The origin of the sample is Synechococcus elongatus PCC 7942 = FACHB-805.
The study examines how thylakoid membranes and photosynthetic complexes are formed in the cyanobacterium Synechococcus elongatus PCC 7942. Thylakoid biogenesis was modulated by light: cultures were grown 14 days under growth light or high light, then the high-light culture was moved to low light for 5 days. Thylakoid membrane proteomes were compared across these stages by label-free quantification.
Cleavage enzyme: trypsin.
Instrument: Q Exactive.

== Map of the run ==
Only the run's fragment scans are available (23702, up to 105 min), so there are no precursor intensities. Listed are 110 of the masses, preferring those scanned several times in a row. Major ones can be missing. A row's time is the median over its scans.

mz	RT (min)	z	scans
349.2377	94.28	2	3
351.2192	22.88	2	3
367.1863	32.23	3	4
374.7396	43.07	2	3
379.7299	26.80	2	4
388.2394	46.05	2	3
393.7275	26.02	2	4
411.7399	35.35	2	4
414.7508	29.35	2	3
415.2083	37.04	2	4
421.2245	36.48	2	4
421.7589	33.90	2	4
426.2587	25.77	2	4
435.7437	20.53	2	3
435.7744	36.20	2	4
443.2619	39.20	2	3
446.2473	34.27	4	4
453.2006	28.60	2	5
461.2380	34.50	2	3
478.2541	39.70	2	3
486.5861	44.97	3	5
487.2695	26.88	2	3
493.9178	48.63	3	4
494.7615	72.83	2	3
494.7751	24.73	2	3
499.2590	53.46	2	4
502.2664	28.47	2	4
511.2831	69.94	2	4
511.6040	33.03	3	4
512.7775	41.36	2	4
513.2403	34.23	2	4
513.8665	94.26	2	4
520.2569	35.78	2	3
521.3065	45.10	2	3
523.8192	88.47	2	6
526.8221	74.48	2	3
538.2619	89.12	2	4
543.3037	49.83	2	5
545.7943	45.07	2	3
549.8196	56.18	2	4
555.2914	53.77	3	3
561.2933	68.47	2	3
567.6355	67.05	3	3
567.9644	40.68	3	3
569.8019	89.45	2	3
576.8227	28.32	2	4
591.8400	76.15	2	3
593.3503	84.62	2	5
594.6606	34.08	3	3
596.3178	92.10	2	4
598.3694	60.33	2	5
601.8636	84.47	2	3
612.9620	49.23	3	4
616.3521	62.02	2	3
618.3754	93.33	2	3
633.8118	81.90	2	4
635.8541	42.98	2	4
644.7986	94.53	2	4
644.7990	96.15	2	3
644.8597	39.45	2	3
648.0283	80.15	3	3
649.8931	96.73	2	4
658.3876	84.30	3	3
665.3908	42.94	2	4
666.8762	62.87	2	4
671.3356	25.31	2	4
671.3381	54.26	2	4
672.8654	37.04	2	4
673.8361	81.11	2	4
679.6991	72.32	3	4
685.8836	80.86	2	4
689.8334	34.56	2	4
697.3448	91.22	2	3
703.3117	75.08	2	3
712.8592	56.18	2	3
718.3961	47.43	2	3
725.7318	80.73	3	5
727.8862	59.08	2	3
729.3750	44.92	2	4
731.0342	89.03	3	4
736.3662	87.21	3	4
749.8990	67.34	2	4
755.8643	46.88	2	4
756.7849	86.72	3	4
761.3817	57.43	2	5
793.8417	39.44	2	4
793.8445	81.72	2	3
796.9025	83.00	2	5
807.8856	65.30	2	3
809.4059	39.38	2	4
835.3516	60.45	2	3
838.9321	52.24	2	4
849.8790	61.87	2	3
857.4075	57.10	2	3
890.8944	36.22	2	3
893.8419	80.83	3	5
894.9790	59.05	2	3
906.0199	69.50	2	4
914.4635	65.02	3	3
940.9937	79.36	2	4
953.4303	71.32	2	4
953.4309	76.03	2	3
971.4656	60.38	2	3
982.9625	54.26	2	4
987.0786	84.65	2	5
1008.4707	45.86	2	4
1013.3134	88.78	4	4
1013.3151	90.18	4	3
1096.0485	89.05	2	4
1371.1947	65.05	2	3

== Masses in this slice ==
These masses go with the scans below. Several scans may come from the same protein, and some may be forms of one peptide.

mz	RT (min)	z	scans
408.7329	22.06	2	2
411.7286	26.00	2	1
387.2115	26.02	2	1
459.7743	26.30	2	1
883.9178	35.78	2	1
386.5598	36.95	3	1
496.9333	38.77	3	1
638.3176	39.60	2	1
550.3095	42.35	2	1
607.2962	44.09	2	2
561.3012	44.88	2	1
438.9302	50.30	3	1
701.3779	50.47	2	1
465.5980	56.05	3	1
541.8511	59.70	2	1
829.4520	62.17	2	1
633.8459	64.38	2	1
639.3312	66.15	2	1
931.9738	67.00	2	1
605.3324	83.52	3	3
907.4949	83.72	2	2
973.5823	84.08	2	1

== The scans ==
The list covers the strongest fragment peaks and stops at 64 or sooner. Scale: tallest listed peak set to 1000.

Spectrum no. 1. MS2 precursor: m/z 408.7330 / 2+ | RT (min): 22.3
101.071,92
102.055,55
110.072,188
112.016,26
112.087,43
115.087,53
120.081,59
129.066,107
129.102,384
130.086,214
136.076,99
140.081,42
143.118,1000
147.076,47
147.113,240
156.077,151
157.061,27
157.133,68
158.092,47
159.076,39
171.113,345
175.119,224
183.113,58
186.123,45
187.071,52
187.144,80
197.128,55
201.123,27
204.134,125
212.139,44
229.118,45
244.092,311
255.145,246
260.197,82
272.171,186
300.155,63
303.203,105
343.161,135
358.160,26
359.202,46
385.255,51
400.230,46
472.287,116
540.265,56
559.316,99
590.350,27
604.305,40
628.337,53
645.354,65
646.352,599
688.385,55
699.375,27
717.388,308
Candidates:
  VASSSLPR (99%)
Identified fragments:
mz,ion
175.119,y1 +R
272.171,y2 +P
385.255,y3 +L
472.287,y4 +S
559.316,y5 +S
646.352,y6 +S
717.388,y7 +A
171.113,b2 +VA
158.092,y1-NH3
255.145,y2-NH3
628.337,y6-H2O
699.375,y7-H2O
143.118,a2
159.076,int AS
183.113,int SL-H2O
201.123,int SL
112.087,imm. R-NH3

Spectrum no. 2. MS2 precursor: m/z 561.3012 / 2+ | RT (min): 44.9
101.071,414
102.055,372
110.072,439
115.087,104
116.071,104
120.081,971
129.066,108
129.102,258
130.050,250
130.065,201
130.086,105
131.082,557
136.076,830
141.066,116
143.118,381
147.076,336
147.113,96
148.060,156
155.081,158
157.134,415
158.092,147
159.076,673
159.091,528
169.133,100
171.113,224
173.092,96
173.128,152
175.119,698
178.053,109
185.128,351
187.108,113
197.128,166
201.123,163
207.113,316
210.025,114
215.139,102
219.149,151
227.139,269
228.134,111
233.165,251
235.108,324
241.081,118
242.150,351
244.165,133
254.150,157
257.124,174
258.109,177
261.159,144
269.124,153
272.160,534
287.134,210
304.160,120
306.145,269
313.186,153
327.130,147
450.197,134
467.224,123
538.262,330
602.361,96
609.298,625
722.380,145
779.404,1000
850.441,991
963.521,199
Candidates:
  SALAGLAAYER (99%)
Identified fragments:
mz,ion
175.119,y1 +R
304.160,y2 +E
467.224,y3 +Y
538.262,y4 +A
609.298,y5 +A
722.380,y6 +L
779.404,y7 +G
850.441,y8 +A
963.521,y9 +L
159.076,b2 +SA
272.160,b3 +L
158.092,y1-NH3
287.134,y2-NH3
450.197,y3-NH3
141.066,b2-H2O
254.150,b3-H2O
131.082,a2
244.165,a3
101.071,int AG-CO
129.066,int AG
143.118,int GL-CO
157.134,int AL-CO
171.113,int GL
185.128,int AL
207.113,int AY-CO
235.108,int AY
242.150,int LAG
306.145,int AAY
313.186,int ALAG
102.055,imm. E
136.076,imm. Y

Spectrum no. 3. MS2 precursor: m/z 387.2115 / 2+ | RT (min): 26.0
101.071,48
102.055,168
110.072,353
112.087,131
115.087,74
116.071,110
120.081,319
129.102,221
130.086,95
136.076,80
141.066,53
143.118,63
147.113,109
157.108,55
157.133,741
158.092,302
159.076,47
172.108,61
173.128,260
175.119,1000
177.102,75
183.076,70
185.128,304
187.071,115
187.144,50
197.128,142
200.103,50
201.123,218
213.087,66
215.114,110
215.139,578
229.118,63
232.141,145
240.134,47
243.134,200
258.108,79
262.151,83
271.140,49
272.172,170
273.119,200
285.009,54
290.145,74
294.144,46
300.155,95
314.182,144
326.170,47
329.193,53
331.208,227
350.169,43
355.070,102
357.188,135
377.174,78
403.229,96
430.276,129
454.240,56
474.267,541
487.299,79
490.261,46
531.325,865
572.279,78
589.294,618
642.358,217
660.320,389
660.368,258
Candidates:
  LADLADR (70%)
  something else (30%)
Identified fragments:
mz,ion
175.119,y1 +R
290.145,y2 +D
474.267,y4 +LA
589.294,y5 +D
185.128,b2 +LA
300.155,b3 +D
157.108,y1-H2O
158.092,y1-NH3
273.119,y2-NH3
157.133,a2
112.087,imm. R-NH3

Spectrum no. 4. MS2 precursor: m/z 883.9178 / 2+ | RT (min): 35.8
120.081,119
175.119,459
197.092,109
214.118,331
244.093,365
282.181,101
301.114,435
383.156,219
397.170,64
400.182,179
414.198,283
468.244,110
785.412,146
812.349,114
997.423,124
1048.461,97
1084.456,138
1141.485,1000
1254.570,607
Candidates: no peptide assigned

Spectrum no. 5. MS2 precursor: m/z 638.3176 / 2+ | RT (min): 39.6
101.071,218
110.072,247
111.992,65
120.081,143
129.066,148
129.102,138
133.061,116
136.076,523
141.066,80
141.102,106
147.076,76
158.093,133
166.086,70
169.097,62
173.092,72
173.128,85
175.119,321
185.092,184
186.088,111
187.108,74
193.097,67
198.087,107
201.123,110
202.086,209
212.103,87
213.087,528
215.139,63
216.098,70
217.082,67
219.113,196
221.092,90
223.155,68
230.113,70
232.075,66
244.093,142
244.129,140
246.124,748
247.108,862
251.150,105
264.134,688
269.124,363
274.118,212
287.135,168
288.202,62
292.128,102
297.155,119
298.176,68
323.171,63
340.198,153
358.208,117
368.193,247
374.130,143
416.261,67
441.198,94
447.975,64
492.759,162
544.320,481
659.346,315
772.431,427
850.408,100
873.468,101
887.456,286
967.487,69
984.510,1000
Candidates:
  QYPDIDQQIR (99%)
Identified fragments:
mz,ion
175.119,y1 +R
288.202,y2 +I
416.261,y3 +Q
544.320,y4 +Q
659.346,y5 +D
772.431,y6 +I
887.456,y7 +D
984.510,y8 +P
492.759,y8 2+
292.128,b2 +QY
158.093,y1-NH3
967.487,y8-NH3
274.118,b2-H2O
101.071,a1
264.134,a2
185.092,int PD-CO
213.087,int PD
216.098,int DQ-CO
244.093,int DQ
441.198,int PDID
136.076,imm. Y

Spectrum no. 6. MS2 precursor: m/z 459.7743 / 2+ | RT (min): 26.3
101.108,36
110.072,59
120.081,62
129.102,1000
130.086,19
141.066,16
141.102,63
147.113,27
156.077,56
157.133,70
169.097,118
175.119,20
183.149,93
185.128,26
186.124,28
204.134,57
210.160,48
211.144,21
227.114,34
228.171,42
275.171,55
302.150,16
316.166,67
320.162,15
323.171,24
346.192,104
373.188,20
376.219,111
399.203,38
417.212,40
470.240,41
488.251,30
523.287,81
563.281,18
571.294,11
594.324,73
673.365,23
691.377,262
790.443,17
Candidates:
  KVPAFTAGK (99%)
Identified fragments:
mz,ion
147.113,y1 +K
204.134,y2 +G
275.171,y3 +A
376.219,y4 +T
523.287,y5 +F
594.324,y6 +A
691.377,y7 +P
346.192,y7 2+
790.443,y8 +V
228.171,b2 +KV
129.102,y1-H2O
130.086,y1-NH3
186.124,y2-H2O
673.365,y7-H2O
210.160,b2-H2O
211.144,b2-NH3
101.108,a1
302.150,int AFT-H2O
316.166,int PAF
320.162,int AFT
417.212,int PAFT
488.251,int PAFTA
120.081,imm. F

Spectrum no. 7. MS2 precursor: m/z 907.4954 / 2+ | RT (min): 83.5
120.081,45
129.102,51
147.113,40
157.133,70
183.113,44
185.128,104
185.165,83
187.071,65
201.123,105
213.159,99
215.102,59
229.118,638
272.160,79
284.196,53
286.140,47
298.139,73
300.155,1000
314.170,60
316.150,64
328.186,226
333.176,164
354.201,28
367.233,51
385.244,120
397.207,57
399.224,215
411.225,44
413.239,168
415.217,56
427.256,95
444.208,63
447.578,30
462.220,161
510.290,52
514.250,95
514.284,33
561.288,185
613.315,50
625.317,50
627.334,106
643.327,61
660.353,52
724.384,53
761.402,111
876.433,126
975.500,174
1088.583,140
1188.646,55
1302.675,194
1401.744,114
Candidates:
  IDALVDVIVDTVVEGEK (99%)
Identified fragments:
mz,ion
147.113,y1 +K
333.176,y3 +GE
462.220,y4 +E
561.288,y5 +V
660.353,y6 +V
761.402,y7 +T
876.433,y8 +D
975.500,y9 +V
1088.583,y10 +I
1302.675,y12 +DV
1401.744,y13 +V
229.118,b2 +ID
300.155,b3 +A
413.239,b4 +L
627.334,b6 +VD
129.102,y1-H2O
316.150,y3-NH3
444.208,y4-H2O
643.327,y6-NH3
201.123,a2
272.160,a3
385.244,a4
157.133,int AL-CO
185.128,int AL
185.165,int LV-CO
187.071,int DA
213.159,int LV
215.102,int VD
284.196,int ALV
286.140,int VEG
314.170,int VDV
328.186,int LVD
399.224,int DALV
415.217,int VDTV
427.256,int LVDV

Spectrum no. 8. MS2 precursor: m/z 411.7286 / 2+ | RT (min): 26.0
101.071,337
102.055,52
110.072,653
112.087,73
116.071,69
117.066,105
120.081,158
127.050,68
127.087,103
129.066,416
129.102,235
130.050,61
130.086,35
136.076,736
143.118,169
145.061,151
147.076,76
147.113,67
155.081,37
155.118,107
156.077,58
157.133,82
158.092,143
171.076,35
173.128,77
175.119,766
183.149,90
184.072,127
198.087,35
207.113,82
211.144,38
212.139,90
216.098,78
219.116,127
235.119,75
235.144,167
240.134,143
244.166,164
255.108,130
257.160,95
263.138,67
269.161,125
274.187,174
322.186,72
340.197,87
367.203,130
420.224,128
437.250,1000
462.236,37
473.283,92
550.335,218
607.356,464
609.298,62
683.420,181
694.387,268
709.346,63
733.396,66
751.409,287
Candidates:
  AGSGIYVR (99%)
Identified fragments:
mz,ion
175.119,y1 +R
274.187,y2 +V
437.250,y3 +Y
550.335,y4 +I
607.356,y5 +G
694.387,y6 +S
751.409,y7 +G
129.066,b2 +AG
216.098,b3 +S
158.092,y1-NH3
257.160,y2-NH3
420.224,y3-NH3
733.396,y7-H2O
367.203,y7-H2O 2+
198.087,b3-H2O
255.108,b4-H2O
101.071,a2
117.066,int GS-CO
127.050,int GS-H2O
145.061,int GS
235.144,int YV-CO
263.138,int YV
112.087,imm. R-NH3
136.076,imm. Y

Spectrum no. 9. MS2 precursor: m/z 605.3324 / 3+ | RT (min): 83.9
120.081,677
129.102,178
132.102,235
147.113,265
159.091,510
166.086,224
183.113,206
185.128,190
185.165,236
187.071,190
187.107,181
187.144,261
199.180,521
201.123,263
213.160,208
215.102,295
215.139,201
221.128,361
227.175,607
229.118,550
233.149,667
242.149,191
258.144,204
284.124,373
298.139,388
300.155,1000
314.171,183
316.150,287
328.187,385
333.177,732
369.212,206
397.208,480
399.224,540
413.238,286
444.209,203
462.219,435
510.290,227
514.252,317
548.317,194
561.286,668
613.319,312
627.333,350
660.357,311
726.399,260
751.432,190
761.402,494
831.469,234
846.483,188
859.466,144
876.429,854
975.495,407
The same neutral mass as scan 7, at another charge and at about the same time. Recurring here: that scan's y1, y3, y4, y5, y6, y7, y8 and y9.
Candidates:
  IDALVDVIVDTVVEGEK (99%)
Identified fragments:
mz,ion
147.113,y1 +K
333.177,y3 +GE
462.219,y4 +E
561.286,y5 +V
660.357,y6 +V
761.402,y7 +T
876.429,y8 +D
975.495,y9 +V
229.118,b2 +ID
300.155,b3 +A
413.238,b4 +L
627.333,b6 +VD
726.399,b7 +V
129.102,y1-H2O
258.144,y2-H2O
316.150,y3-NH3
444.209,y4-H2O
201.123,a2
185.128,int AL
185.165,int LV-CO
187.071,int DA
187.107,int VD-CO
213.160,int LV
215.102,int VD
314.171,int VDV
328.187,int LVD
399.224,int DALV

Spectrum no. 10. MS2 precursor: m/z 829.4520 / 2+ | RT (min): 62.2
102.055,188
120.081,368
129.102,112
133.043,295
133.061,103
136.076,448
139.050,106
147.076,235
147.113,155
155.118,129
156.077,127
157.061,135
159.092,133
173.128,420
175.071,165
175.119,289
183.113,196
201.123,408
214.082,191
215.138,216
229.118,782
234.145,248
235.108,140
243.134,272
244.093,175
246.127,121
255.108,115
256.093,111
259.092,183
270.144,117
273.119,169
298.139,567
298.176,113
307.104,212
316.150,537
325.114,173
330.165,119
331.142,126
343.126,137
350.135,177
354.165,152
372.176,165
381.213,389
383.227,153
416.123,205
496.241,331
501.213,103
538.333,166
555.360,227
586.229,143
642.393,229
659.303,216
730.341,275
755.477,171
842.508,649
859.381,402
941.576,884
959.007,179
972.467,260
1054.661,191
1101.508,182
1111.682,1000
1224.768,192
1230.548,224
Candidates:
  EGSC[+57.0215]IGIVSISPGILR (99%)
Identified fragments:
mz,ion
175.119,y1 +R
555.360,y5
642.393,y6 +S
755.477,y7 +I
842.508,y8 +S
941.576,y9 +V
1054.661,y10 +I
1111.682,y11 +G
1224.768,y12 +I
538.333,y5-NH3
256.093,b3-H2O
416.123,b4-H2O
586.229,b6-H2O
102.055,a1
298.176,int ISP
331.142,int C[+57.0215]IG
133.043,imm. C(cam)

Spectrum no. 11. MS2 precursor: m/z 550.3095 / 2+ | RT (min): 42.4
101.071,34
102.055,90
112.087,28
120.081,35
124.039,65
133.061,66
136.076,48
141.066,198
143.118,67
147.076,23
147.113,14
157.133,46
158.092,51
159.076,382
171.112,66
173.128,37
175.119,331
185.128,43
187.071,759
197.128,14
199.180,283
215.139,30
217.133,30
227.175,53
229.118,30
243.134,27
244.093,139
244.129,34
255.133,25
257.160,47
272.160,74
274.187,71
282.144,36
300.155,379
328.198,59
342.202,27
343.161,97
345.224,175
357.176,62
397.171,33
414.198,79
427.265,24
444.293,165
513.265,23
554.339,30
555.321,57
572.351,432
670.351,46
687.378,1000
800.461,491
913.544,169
Candidates:
  GELIDQVAVR (99%)
Identified fragments:
mz,ion
175.119,y1 +R
274.187,y2 +V
345.224,y3 +A
444.293,y4 +V
572.351,y5 +Q
687.378,y6 +D
800.461,y7 +I
913.544,y8 +L
187.071,b2 +GE
300.155,b3 +L
158.092,y1-NH3
257.160,y2-NH3
328.198,y3-NH3
427.265,y4-NH3
555.321,y5-NH3
670.351,y6-NH3
282.144,b3-H2O
159.076,a2
272.160,a3
143.118,int VA-CO
171.112,int VA
199.180,int LI-CO
215.139,int EL-CO
227.175,int LI
229.118,int ID
243.134,int EL
244.093,int DQ
342.202,int LID
343.161,int DQV
357.176,int IDQ
414.198,int DQVA
101.071,imm. Q
102.055,imm. E
112.087,imm. R-NH3

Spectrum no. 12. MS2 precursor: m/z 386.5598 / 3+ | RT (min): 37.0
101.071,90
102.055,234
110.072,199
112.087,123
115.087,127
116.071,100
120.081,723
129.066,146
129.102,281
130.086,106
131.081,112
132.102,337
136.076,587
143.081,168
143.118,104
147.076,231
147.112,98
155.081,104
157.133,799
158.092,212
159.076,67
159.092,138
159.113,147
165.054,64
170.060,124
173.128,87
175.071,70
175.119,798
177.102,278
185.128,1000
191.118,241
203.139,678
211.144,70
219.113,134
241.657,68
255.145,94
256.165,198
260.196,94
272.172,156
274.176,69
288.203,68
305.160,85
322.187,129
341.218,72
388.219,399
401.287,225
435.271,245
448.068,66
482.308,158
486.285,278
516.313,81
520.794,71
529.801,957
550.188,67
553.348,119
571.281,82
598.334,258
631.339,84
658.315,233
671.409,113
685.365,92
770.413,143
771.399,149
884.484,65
Candidates:
  VSAIRDDLIR (99%)
Identified fragments:
mz,ion
175.119,y1 +R
288.203,y2 +I
401.287,y3 +L
516.313,y4 +D
631.339,y5 +D
486.285,y8 2+ +AIR
529.801,y9 2+ +S
158.092,y1-NH3
770.413,y6-NH3
520.794,y9-H2O 2+
159.113,a2
112.087,imm. R-NH3

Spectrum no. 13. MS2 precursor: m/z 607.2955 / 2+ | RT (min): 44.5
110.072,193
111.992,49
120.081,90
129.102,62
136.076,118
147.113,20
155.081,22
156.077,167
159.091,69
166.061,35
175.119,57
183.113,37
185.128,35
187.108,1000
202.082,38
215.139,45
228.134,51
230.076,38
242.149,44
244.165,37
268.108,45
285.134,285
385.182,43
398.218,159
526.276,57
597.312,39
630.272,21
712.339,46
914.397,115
Candidates:
  FHIQADSDIPA (99%)
Identified fragments:
mz,ion
187.108,y2 +PA
285.134,b2 +FH
398.218,b3 +I
526.276,b4 +Q
597.312,b5 +A
712.339,b6 +D
914.397,b8 +SD
242.149,int IQ
110.072,imm. H
120.081,imm. F

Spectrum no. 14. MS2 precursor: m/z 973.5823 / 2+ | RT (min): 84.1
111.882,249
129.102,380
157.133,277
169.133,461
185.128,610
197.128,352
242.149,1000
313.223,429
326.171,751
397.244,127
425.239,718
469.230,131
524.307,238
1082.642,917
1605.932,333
Candidates:
  ALGVPVEVVPLEELGAILK (60%)
  something else (40%)
Identified fragments:
mz,ion
1082.642,y10
1605.932,y15
185.128,b2 +AL
242.149,b3 +G
129.102,y1-H2O
157.133,a2
169.133,int VP-CO
197.128,int VP
326.171,int PVE
425.239,int VPVE
469.230,int PLEE
524.307,int PVEVV

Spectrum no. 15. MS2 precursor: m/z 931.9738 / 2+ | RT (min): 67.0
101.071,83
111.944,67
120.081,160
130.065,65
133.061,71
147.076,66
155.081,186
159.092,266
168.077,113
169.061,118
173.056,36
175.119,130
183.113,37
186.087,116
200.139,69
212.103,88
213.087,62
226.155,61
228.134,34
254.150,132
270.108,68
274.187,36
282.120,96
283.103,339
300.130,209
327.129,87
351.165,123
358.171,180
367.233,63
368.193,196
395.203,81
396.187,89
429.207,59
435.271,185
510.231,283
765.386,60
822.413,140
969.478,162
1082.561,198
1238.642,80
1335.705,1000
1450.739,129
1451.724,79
Candidates:
  QGNIDPGVLFGSQDFIR (99%)
Identified fragments:
mz,ion
175.119,y1 +R
435.271,y3 +FI
765.386,y6 +SQD
822.413,y7 +G
969.478,y8 +F
1082.561,y9 +L
1238.642,y11 +GV
1335.705,y12 +P
1450.739,y13 +D
186.087,b2 +QG
300.130,b3 +N
168.077,b2-H2O
169.061,b2-NH3
282.120,b3-H2O
283.103,b3-NH3
395.203,b4-H2O
396.187,b4-NH3
510.231,b5-H2O
101.071,a1
155.081,int PG
200.139,int NI-CO
213.087,int DP
228.134,int NI
254.150,int PGV
270.108,int DPG
367.233,int PGVL
120.081,imm. F

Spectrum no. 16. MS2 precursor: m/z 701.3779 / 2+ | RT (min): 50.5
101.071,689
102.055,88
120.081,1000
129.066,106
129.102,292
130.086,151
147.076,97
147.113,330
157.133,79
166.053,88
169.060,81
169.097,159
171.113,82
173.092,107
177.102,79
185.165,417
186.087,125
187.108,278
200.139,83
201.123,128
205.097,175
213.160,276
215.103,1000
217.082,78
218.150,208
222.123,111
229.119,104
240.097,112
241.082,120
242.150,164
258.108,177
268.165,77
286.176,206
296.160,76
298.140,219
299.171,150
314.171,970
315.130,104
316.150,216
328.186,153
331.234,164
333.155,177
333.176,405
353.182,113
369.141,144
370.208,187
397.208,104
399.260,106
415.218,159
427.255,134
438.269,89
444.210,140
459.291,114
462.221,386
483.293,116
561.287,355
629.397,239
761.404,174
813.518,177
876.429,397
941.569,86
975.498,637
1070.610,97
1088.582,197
Compared with scan 9, this peptide measures about 412.23 Da lighter. Shared peaks include scan 9's y1, y3, y4, y5, y7, y8 and y9. Moved by the same mass: that scan's b6 to 215.103 (b2 here), b7 to 314.171 (b3 here).
Candidates:
  VDVIVDTVVEGEK (99%)
Identified fragments:
mz,ion
147.113,y1 +K
333.176,y3 +GE
462.221,y4 +E
561.287,y5 +V
761.404,y7 +TV
876.429,y8 +D
975.498,y9 +V
1088.582,y10 +I
215.103,b2 +VD
314.171,b3 +V
427.255,b4 +I
129.102,y1-H2O
130.086,y1-NH3
316.150,y3-NH3
444.210,y4-H2O
296.160,b3-H2O
187.108,a2
286.176,a3
399.260,a4
185.165,int VI-CO
201.123,int TV
213.160,int VI
217.082,int DT
229.119,int VE
328.186,int DVI
415.218,int VDTV
102.055,imm. E

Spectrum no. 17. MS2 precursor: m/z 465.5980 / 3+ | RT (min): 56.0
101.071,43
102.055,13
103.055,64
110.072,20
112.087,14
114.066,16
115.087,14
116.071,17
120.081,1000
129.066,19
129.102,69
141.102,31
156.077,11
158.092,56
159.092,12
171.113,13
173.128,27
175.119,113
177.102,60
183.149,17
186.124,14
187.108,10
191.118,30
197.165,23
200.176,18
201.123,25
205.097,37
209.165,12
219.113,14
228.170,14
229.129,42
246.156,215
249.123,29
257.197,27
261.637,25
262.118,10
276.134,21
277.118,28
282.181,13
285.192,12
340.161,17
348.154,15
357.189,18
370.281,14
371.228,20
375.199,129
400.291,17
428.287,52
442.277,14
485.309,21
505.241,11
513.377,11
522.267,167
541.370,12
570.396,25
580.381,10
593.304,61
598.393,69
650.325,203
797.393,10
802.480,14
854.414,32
Candidates:
  KVSILGFGAFEAR (99%)
Identified fragments:
mz,ion
175.119,y1 +R
246.156,y2 +A
375.199,y3 +E
522.267,y4 +F
261.637,y4 2+
593.304,y5 +A
650.325,y6 +G
797.393,y7 +F
854.414,y8 +G
228.170,b2 +KV
428.287,b4 +SI
541.370,b5 +L
598.393,b6 +G
802.480,b8 +FG
158.092,y1-NH3
229.129,y2-NH3
357.189,y3-H2O
505.241,y4-NH3
580.381,b6-H2O
200.176,a2
400.291,a4
513.377,a5
570.396,a6
101.071,int GA-CO
129.066,int GA
171.113,int LG
173.128,int SI-CO
177.102,int GF-CO
187.108,int VS
191.118,int AF-CO
201.123,int SI
205.097,int GF
219.113,int AF
249.123,int FE-CO
262.118,int GFG
276.134,int FGA
277.118,int FE
348.154,int AFE
371.228,int SILG
102.055,imm. E
112.087,imm. R-NH3
120.081,imm. F

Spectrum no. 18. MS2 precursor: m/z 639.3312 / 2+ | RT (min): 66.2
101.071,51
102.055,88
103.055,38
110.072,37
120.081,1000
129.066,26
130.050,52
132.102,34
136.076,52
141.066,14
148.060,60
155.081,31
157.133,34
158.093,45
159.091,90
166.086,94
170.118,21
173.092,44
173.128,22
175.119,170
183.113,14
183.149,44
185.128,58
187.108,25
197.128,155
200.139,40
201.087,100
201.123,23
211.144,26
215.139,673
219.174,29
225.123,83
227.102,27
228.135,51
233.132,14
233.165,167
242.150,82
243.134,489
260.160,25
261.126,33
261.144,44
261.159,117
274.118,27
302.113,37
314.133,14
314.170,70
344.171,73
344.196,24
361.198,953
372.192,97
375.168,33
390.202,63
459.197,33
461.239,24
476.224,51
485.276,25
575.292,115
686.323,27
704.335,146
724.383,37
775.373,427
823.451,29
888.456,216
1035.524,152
Candidates:
  ELFLAEVDWR (99%)
Identified fragments:
mz,ion
175.119,y1 +R
361.198,y2 +W
476.224,y3 +D
575.292,y4 +V
704.335,y5 +E
775.373,y6 +A
888.456,y7 +L
1035.524,y8 +F
243.134,b2 +EL
390.202,b3 +F
158.093,y1-NH3
344.171,y2-NH3
459.197,y3-NH3
686.323,y5-H2O
225.123,b2-H2O
372.192,b3-H2O
485.276,b4-H2O
102.055,a1
215.139,a2
157.133,int LA-CO
173.092,int AE-CO
185.128,int LA
201.087,int AE
233.165,int LF-CO
261.159,int LF
274.118,int DW-CO
302.113,int DW
314.170,int LAE
461.239,int FLAE
120.081,imm. F
159.091,imm. W

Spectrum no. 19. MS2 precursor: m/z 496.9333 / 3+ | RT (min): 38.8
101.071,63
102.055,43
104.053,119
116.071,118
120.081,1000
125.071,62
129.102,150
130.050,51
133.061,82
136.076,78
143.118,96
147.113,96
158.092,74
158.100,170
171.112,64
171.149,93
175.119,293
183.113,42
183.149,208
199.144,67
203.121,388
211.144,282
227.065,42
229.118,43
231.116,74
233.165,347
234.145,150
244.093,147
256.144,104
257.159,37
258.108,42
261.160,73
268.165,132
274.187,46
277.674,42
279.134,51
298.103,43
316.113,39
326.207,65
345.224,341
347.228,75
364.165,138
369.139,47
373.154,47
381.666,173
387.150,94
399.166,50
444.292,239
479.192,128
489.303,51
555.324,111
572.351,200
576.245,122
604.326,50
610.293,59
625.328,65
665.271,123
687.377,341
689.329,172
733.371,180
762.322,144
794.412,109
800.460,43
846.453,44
Compared with scan 11, the neutral mass is about 389.17 Da heavier. Shared peaks include that scan's y1, y2, y3, y4, y5, y6 and y7. Moved by the same mass: scan 11's b2 to 576.245 (b5 here), b3 to 689.329 (b6 here).
Candidates:
  M[+15.9949]NKGELIDQVAVR (99%)
Identified fragments:
mz,ion
175.119,y1 +R
274.187,y2 +V
345.224,y3 +A
444.292,y4 +V
572.351,y5 +Q
687.377,y6 +D
800.460,y7 +I
576.245,b5
689.329,b6 +L
158.092,y1-NH3
257.159,y2-NH3
555.324,y5-NH3
373.154,b3-NH3
625.328,b6-CH4SO
101.071,imm. Q
102.055,imm. E
104.053,imm. M

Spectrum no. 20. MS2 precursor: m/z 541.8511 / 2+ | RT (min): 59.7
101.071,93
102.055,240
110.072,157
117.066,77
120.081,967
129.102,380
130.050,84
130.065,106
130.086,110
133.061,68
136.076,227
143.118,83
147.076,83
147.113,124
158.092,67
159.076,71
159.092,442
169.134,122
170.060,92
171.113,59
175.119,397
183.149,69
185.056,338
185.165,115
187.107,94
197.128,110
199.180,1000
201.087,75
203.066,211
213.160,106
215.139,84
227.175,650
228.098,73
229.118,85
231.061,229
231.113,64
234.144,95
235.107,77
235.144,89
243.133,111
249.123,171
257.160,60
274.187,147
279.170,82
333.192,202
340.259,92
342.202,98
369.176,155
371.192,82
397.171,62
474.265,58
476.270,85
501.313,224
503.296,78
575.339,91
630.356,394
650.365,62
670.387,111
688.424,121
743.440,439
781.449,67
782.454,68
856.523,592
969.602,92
Candidates:
  LLLLEQVVR (99%)
Identified fragments:
mz,ion
175.119,y1 +R
274.187,y2 +V
501.313,y4 +QV
630.356,y5 +E
743.440,y6 +L
856.523,y7 +L
969.602,y8 +L
227.175,b2 +LL
340.259,b3 +L
158.092,y1-NH3
257.160,y2-NH3
199.180,a2
371.192,int LEQ
101.071,imm. Q
102.055,imm. E

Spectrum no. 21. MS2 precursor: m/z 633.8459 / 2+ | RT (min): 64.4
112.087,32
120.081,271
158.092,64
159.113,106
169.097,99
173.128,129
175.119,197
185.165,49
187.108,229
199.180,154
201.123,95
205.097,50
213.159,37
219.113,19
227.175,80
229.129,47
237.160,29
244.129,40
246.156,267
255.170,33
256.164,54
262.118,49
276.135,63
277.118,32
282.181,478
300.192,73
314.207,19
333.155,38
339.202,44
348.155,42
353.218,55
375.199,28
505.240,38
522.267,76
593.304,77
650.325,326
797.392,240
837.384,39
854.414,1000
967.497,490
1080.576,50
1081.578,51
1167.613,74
Relative to scan 17, this peptide measures about 128.09 Da lighter. Recurring here: scan 17's y1, y2, y3, y4, y5, y6, y7 and y8. Moved by the same mass: that scan's b4 to 300.192 (b3 here).
Candidates:
  VSILGFGAFEAR (99%)
Identified fragments:
mz,ion
175.119,y1 +R
246.156,y2 +A
375.199,y3 +E
522.267,y4 +F
593.304,y5 +A
650.325,y6 +G
797.392,y7 +F
854.414,y8 +G
967.497,y9 +L
1080.576,y10 +I
1167.613,y11 +S
187.108,b2 +VS
300.192,b3 +I
158.092,y1-NH3
229.129,y2-NH3
505.240,y4-NH3
837.384,y8-NH3
169.097,b2-H2O
282.181,b3-H2O
159.113,a2
173.128,int SI-CO
199.180,int IL-CO
201.123,int SI
205.097,int GF
219.113,int AF
227.175,int IL
262.118,int GFG
276.135,int FGA
277.118,int FE
314.207,int SIL
333.155,int GFGA
348.155,int AFE
112.087,imm. R-NH3
120.081,imm. F
1081.578,y10 13C

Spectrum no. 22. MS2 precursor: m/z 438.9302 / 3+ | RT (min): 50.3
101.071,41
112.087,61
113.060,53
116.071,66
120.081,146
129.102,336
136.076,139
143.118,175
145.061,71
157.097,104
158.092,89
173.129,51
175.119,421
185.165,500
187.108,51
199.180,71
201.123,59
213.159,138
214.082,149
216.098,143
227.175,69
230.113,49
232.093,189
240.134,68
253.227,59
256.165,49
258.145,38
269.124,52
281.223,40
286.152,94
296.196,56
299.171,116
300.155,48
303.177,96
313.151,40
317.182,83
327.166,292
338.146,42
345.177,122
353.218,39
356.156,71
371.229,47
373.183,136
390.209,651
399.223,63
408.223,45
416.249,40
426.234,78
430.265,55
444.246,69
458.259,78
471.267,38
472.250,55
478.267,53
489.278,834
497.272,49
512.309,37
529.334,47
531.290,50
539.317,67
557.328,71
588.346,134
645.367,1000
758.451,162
Candidates: no confident match

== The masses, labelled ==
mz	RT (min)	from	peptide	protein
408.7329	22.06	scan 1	VASSSLPR	hemE
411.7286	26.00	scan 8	AGSGIYVR	Transcriptional regulator, GntR family (Q31S47)
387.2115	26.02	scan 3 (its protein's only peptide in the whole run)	LADLADR (uncertain)	8-amino-7-oxononanoate synthase (Q31SB0), if the peptide is right (rests on one peptide)
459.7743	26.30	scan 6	KVPAFTAGK	Bacterial nucleoid protein Hbs (Q31KZ1)
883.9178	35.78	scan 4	unassigned	-
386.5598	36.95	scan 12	VSAIRDDLIR	Transcriptional regulator, GntR family (Q31S47)
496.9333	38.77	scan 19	M[+15.9949]NKGELIDQVAVR	Bacterial nucleoid protein Hbs (Q31KZ1)
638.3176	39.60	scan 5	QYPDIDQQIR	Transcriptional regulator, GntR family (Q31S47)
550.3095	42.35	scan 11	GELIDQVAVR	Bacterial nucleoid protein Hbs (Q31KZ1)
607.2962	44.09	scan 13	FHIQADSDIPA	Transcriptional regulator, GntR family (Q31S47)
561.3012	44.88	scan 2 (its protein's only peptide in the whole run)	SALAGLAAYER	ldpA (rests on one peptide)
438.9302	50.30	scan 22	unassigned	-
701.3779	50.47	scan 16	VDVIVDTVVEGEK	Bacterial nucleoid protein Hbs (Q31KZ1)
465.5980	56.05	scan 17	KVSILGFGAFEAR	Bacterial nucleoid protein Hbs (Q31KZ1)
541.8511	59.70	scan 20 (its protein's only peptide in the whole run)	LLLLEQVVR	Hydroxyneurosporene-O-methyltransferase (Q31QY8) (rests on one peptide)
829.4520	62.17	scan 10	EGSC[+57.0215]IGIVSISPGILR	Transcriptional regulator, GntR family (Q31S47)
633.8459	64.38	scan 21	VSILGFGAFEAR	Bacterial nucleoid protein Hbs (Q31KZ1)
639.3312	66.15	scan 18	ELFLAEVDWR	Transcriptional regulator, GntR family (Q31S47)
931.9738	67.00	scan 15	QGNIDPGVLFGSQDFIR	hemE
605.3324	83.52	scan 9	IDALVDVIVDTVVEGEK	Bacterial nucleoid protein Hbs (Q31KZ1)
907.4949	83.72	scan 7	IDALVDVIVDTVVEGEK	Bacterial nucleoid protein Hbs (Q31KZ1)
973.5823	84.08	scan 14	ALGVPVEVVPLEELGAILK (uncertain)	Transcriptional regulator, GntR family (Q31S47), if the peptide is right

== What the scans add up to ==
- Scans 1 and 15: 2 peptides of Uroporphyrinogen decarboxylase (hemE, P16891). These scans cover residues 2-9 and 288-304 of its 354 residues.
- Scans 5, 8, 10, 12, 13 and 18: 6 peptides of Transcriptional regulator, GntR family (Synpcc7942_0090, Q31S47). These scans cover residues 4-14, 71-78, 95-104, 122-131, 226-241 and 292-301 of its 327 residues. Scan 14 may belong here too.
- Scans 6, 7, 9, 11, 16, 17, 19 and 21: 7 peptides of Bacterial nucleoid protein Hbs (Synpcc7942_2248, Q31KZ1). These scans cover residues 1-13, 25-53 and 75-83 of its 91 residues.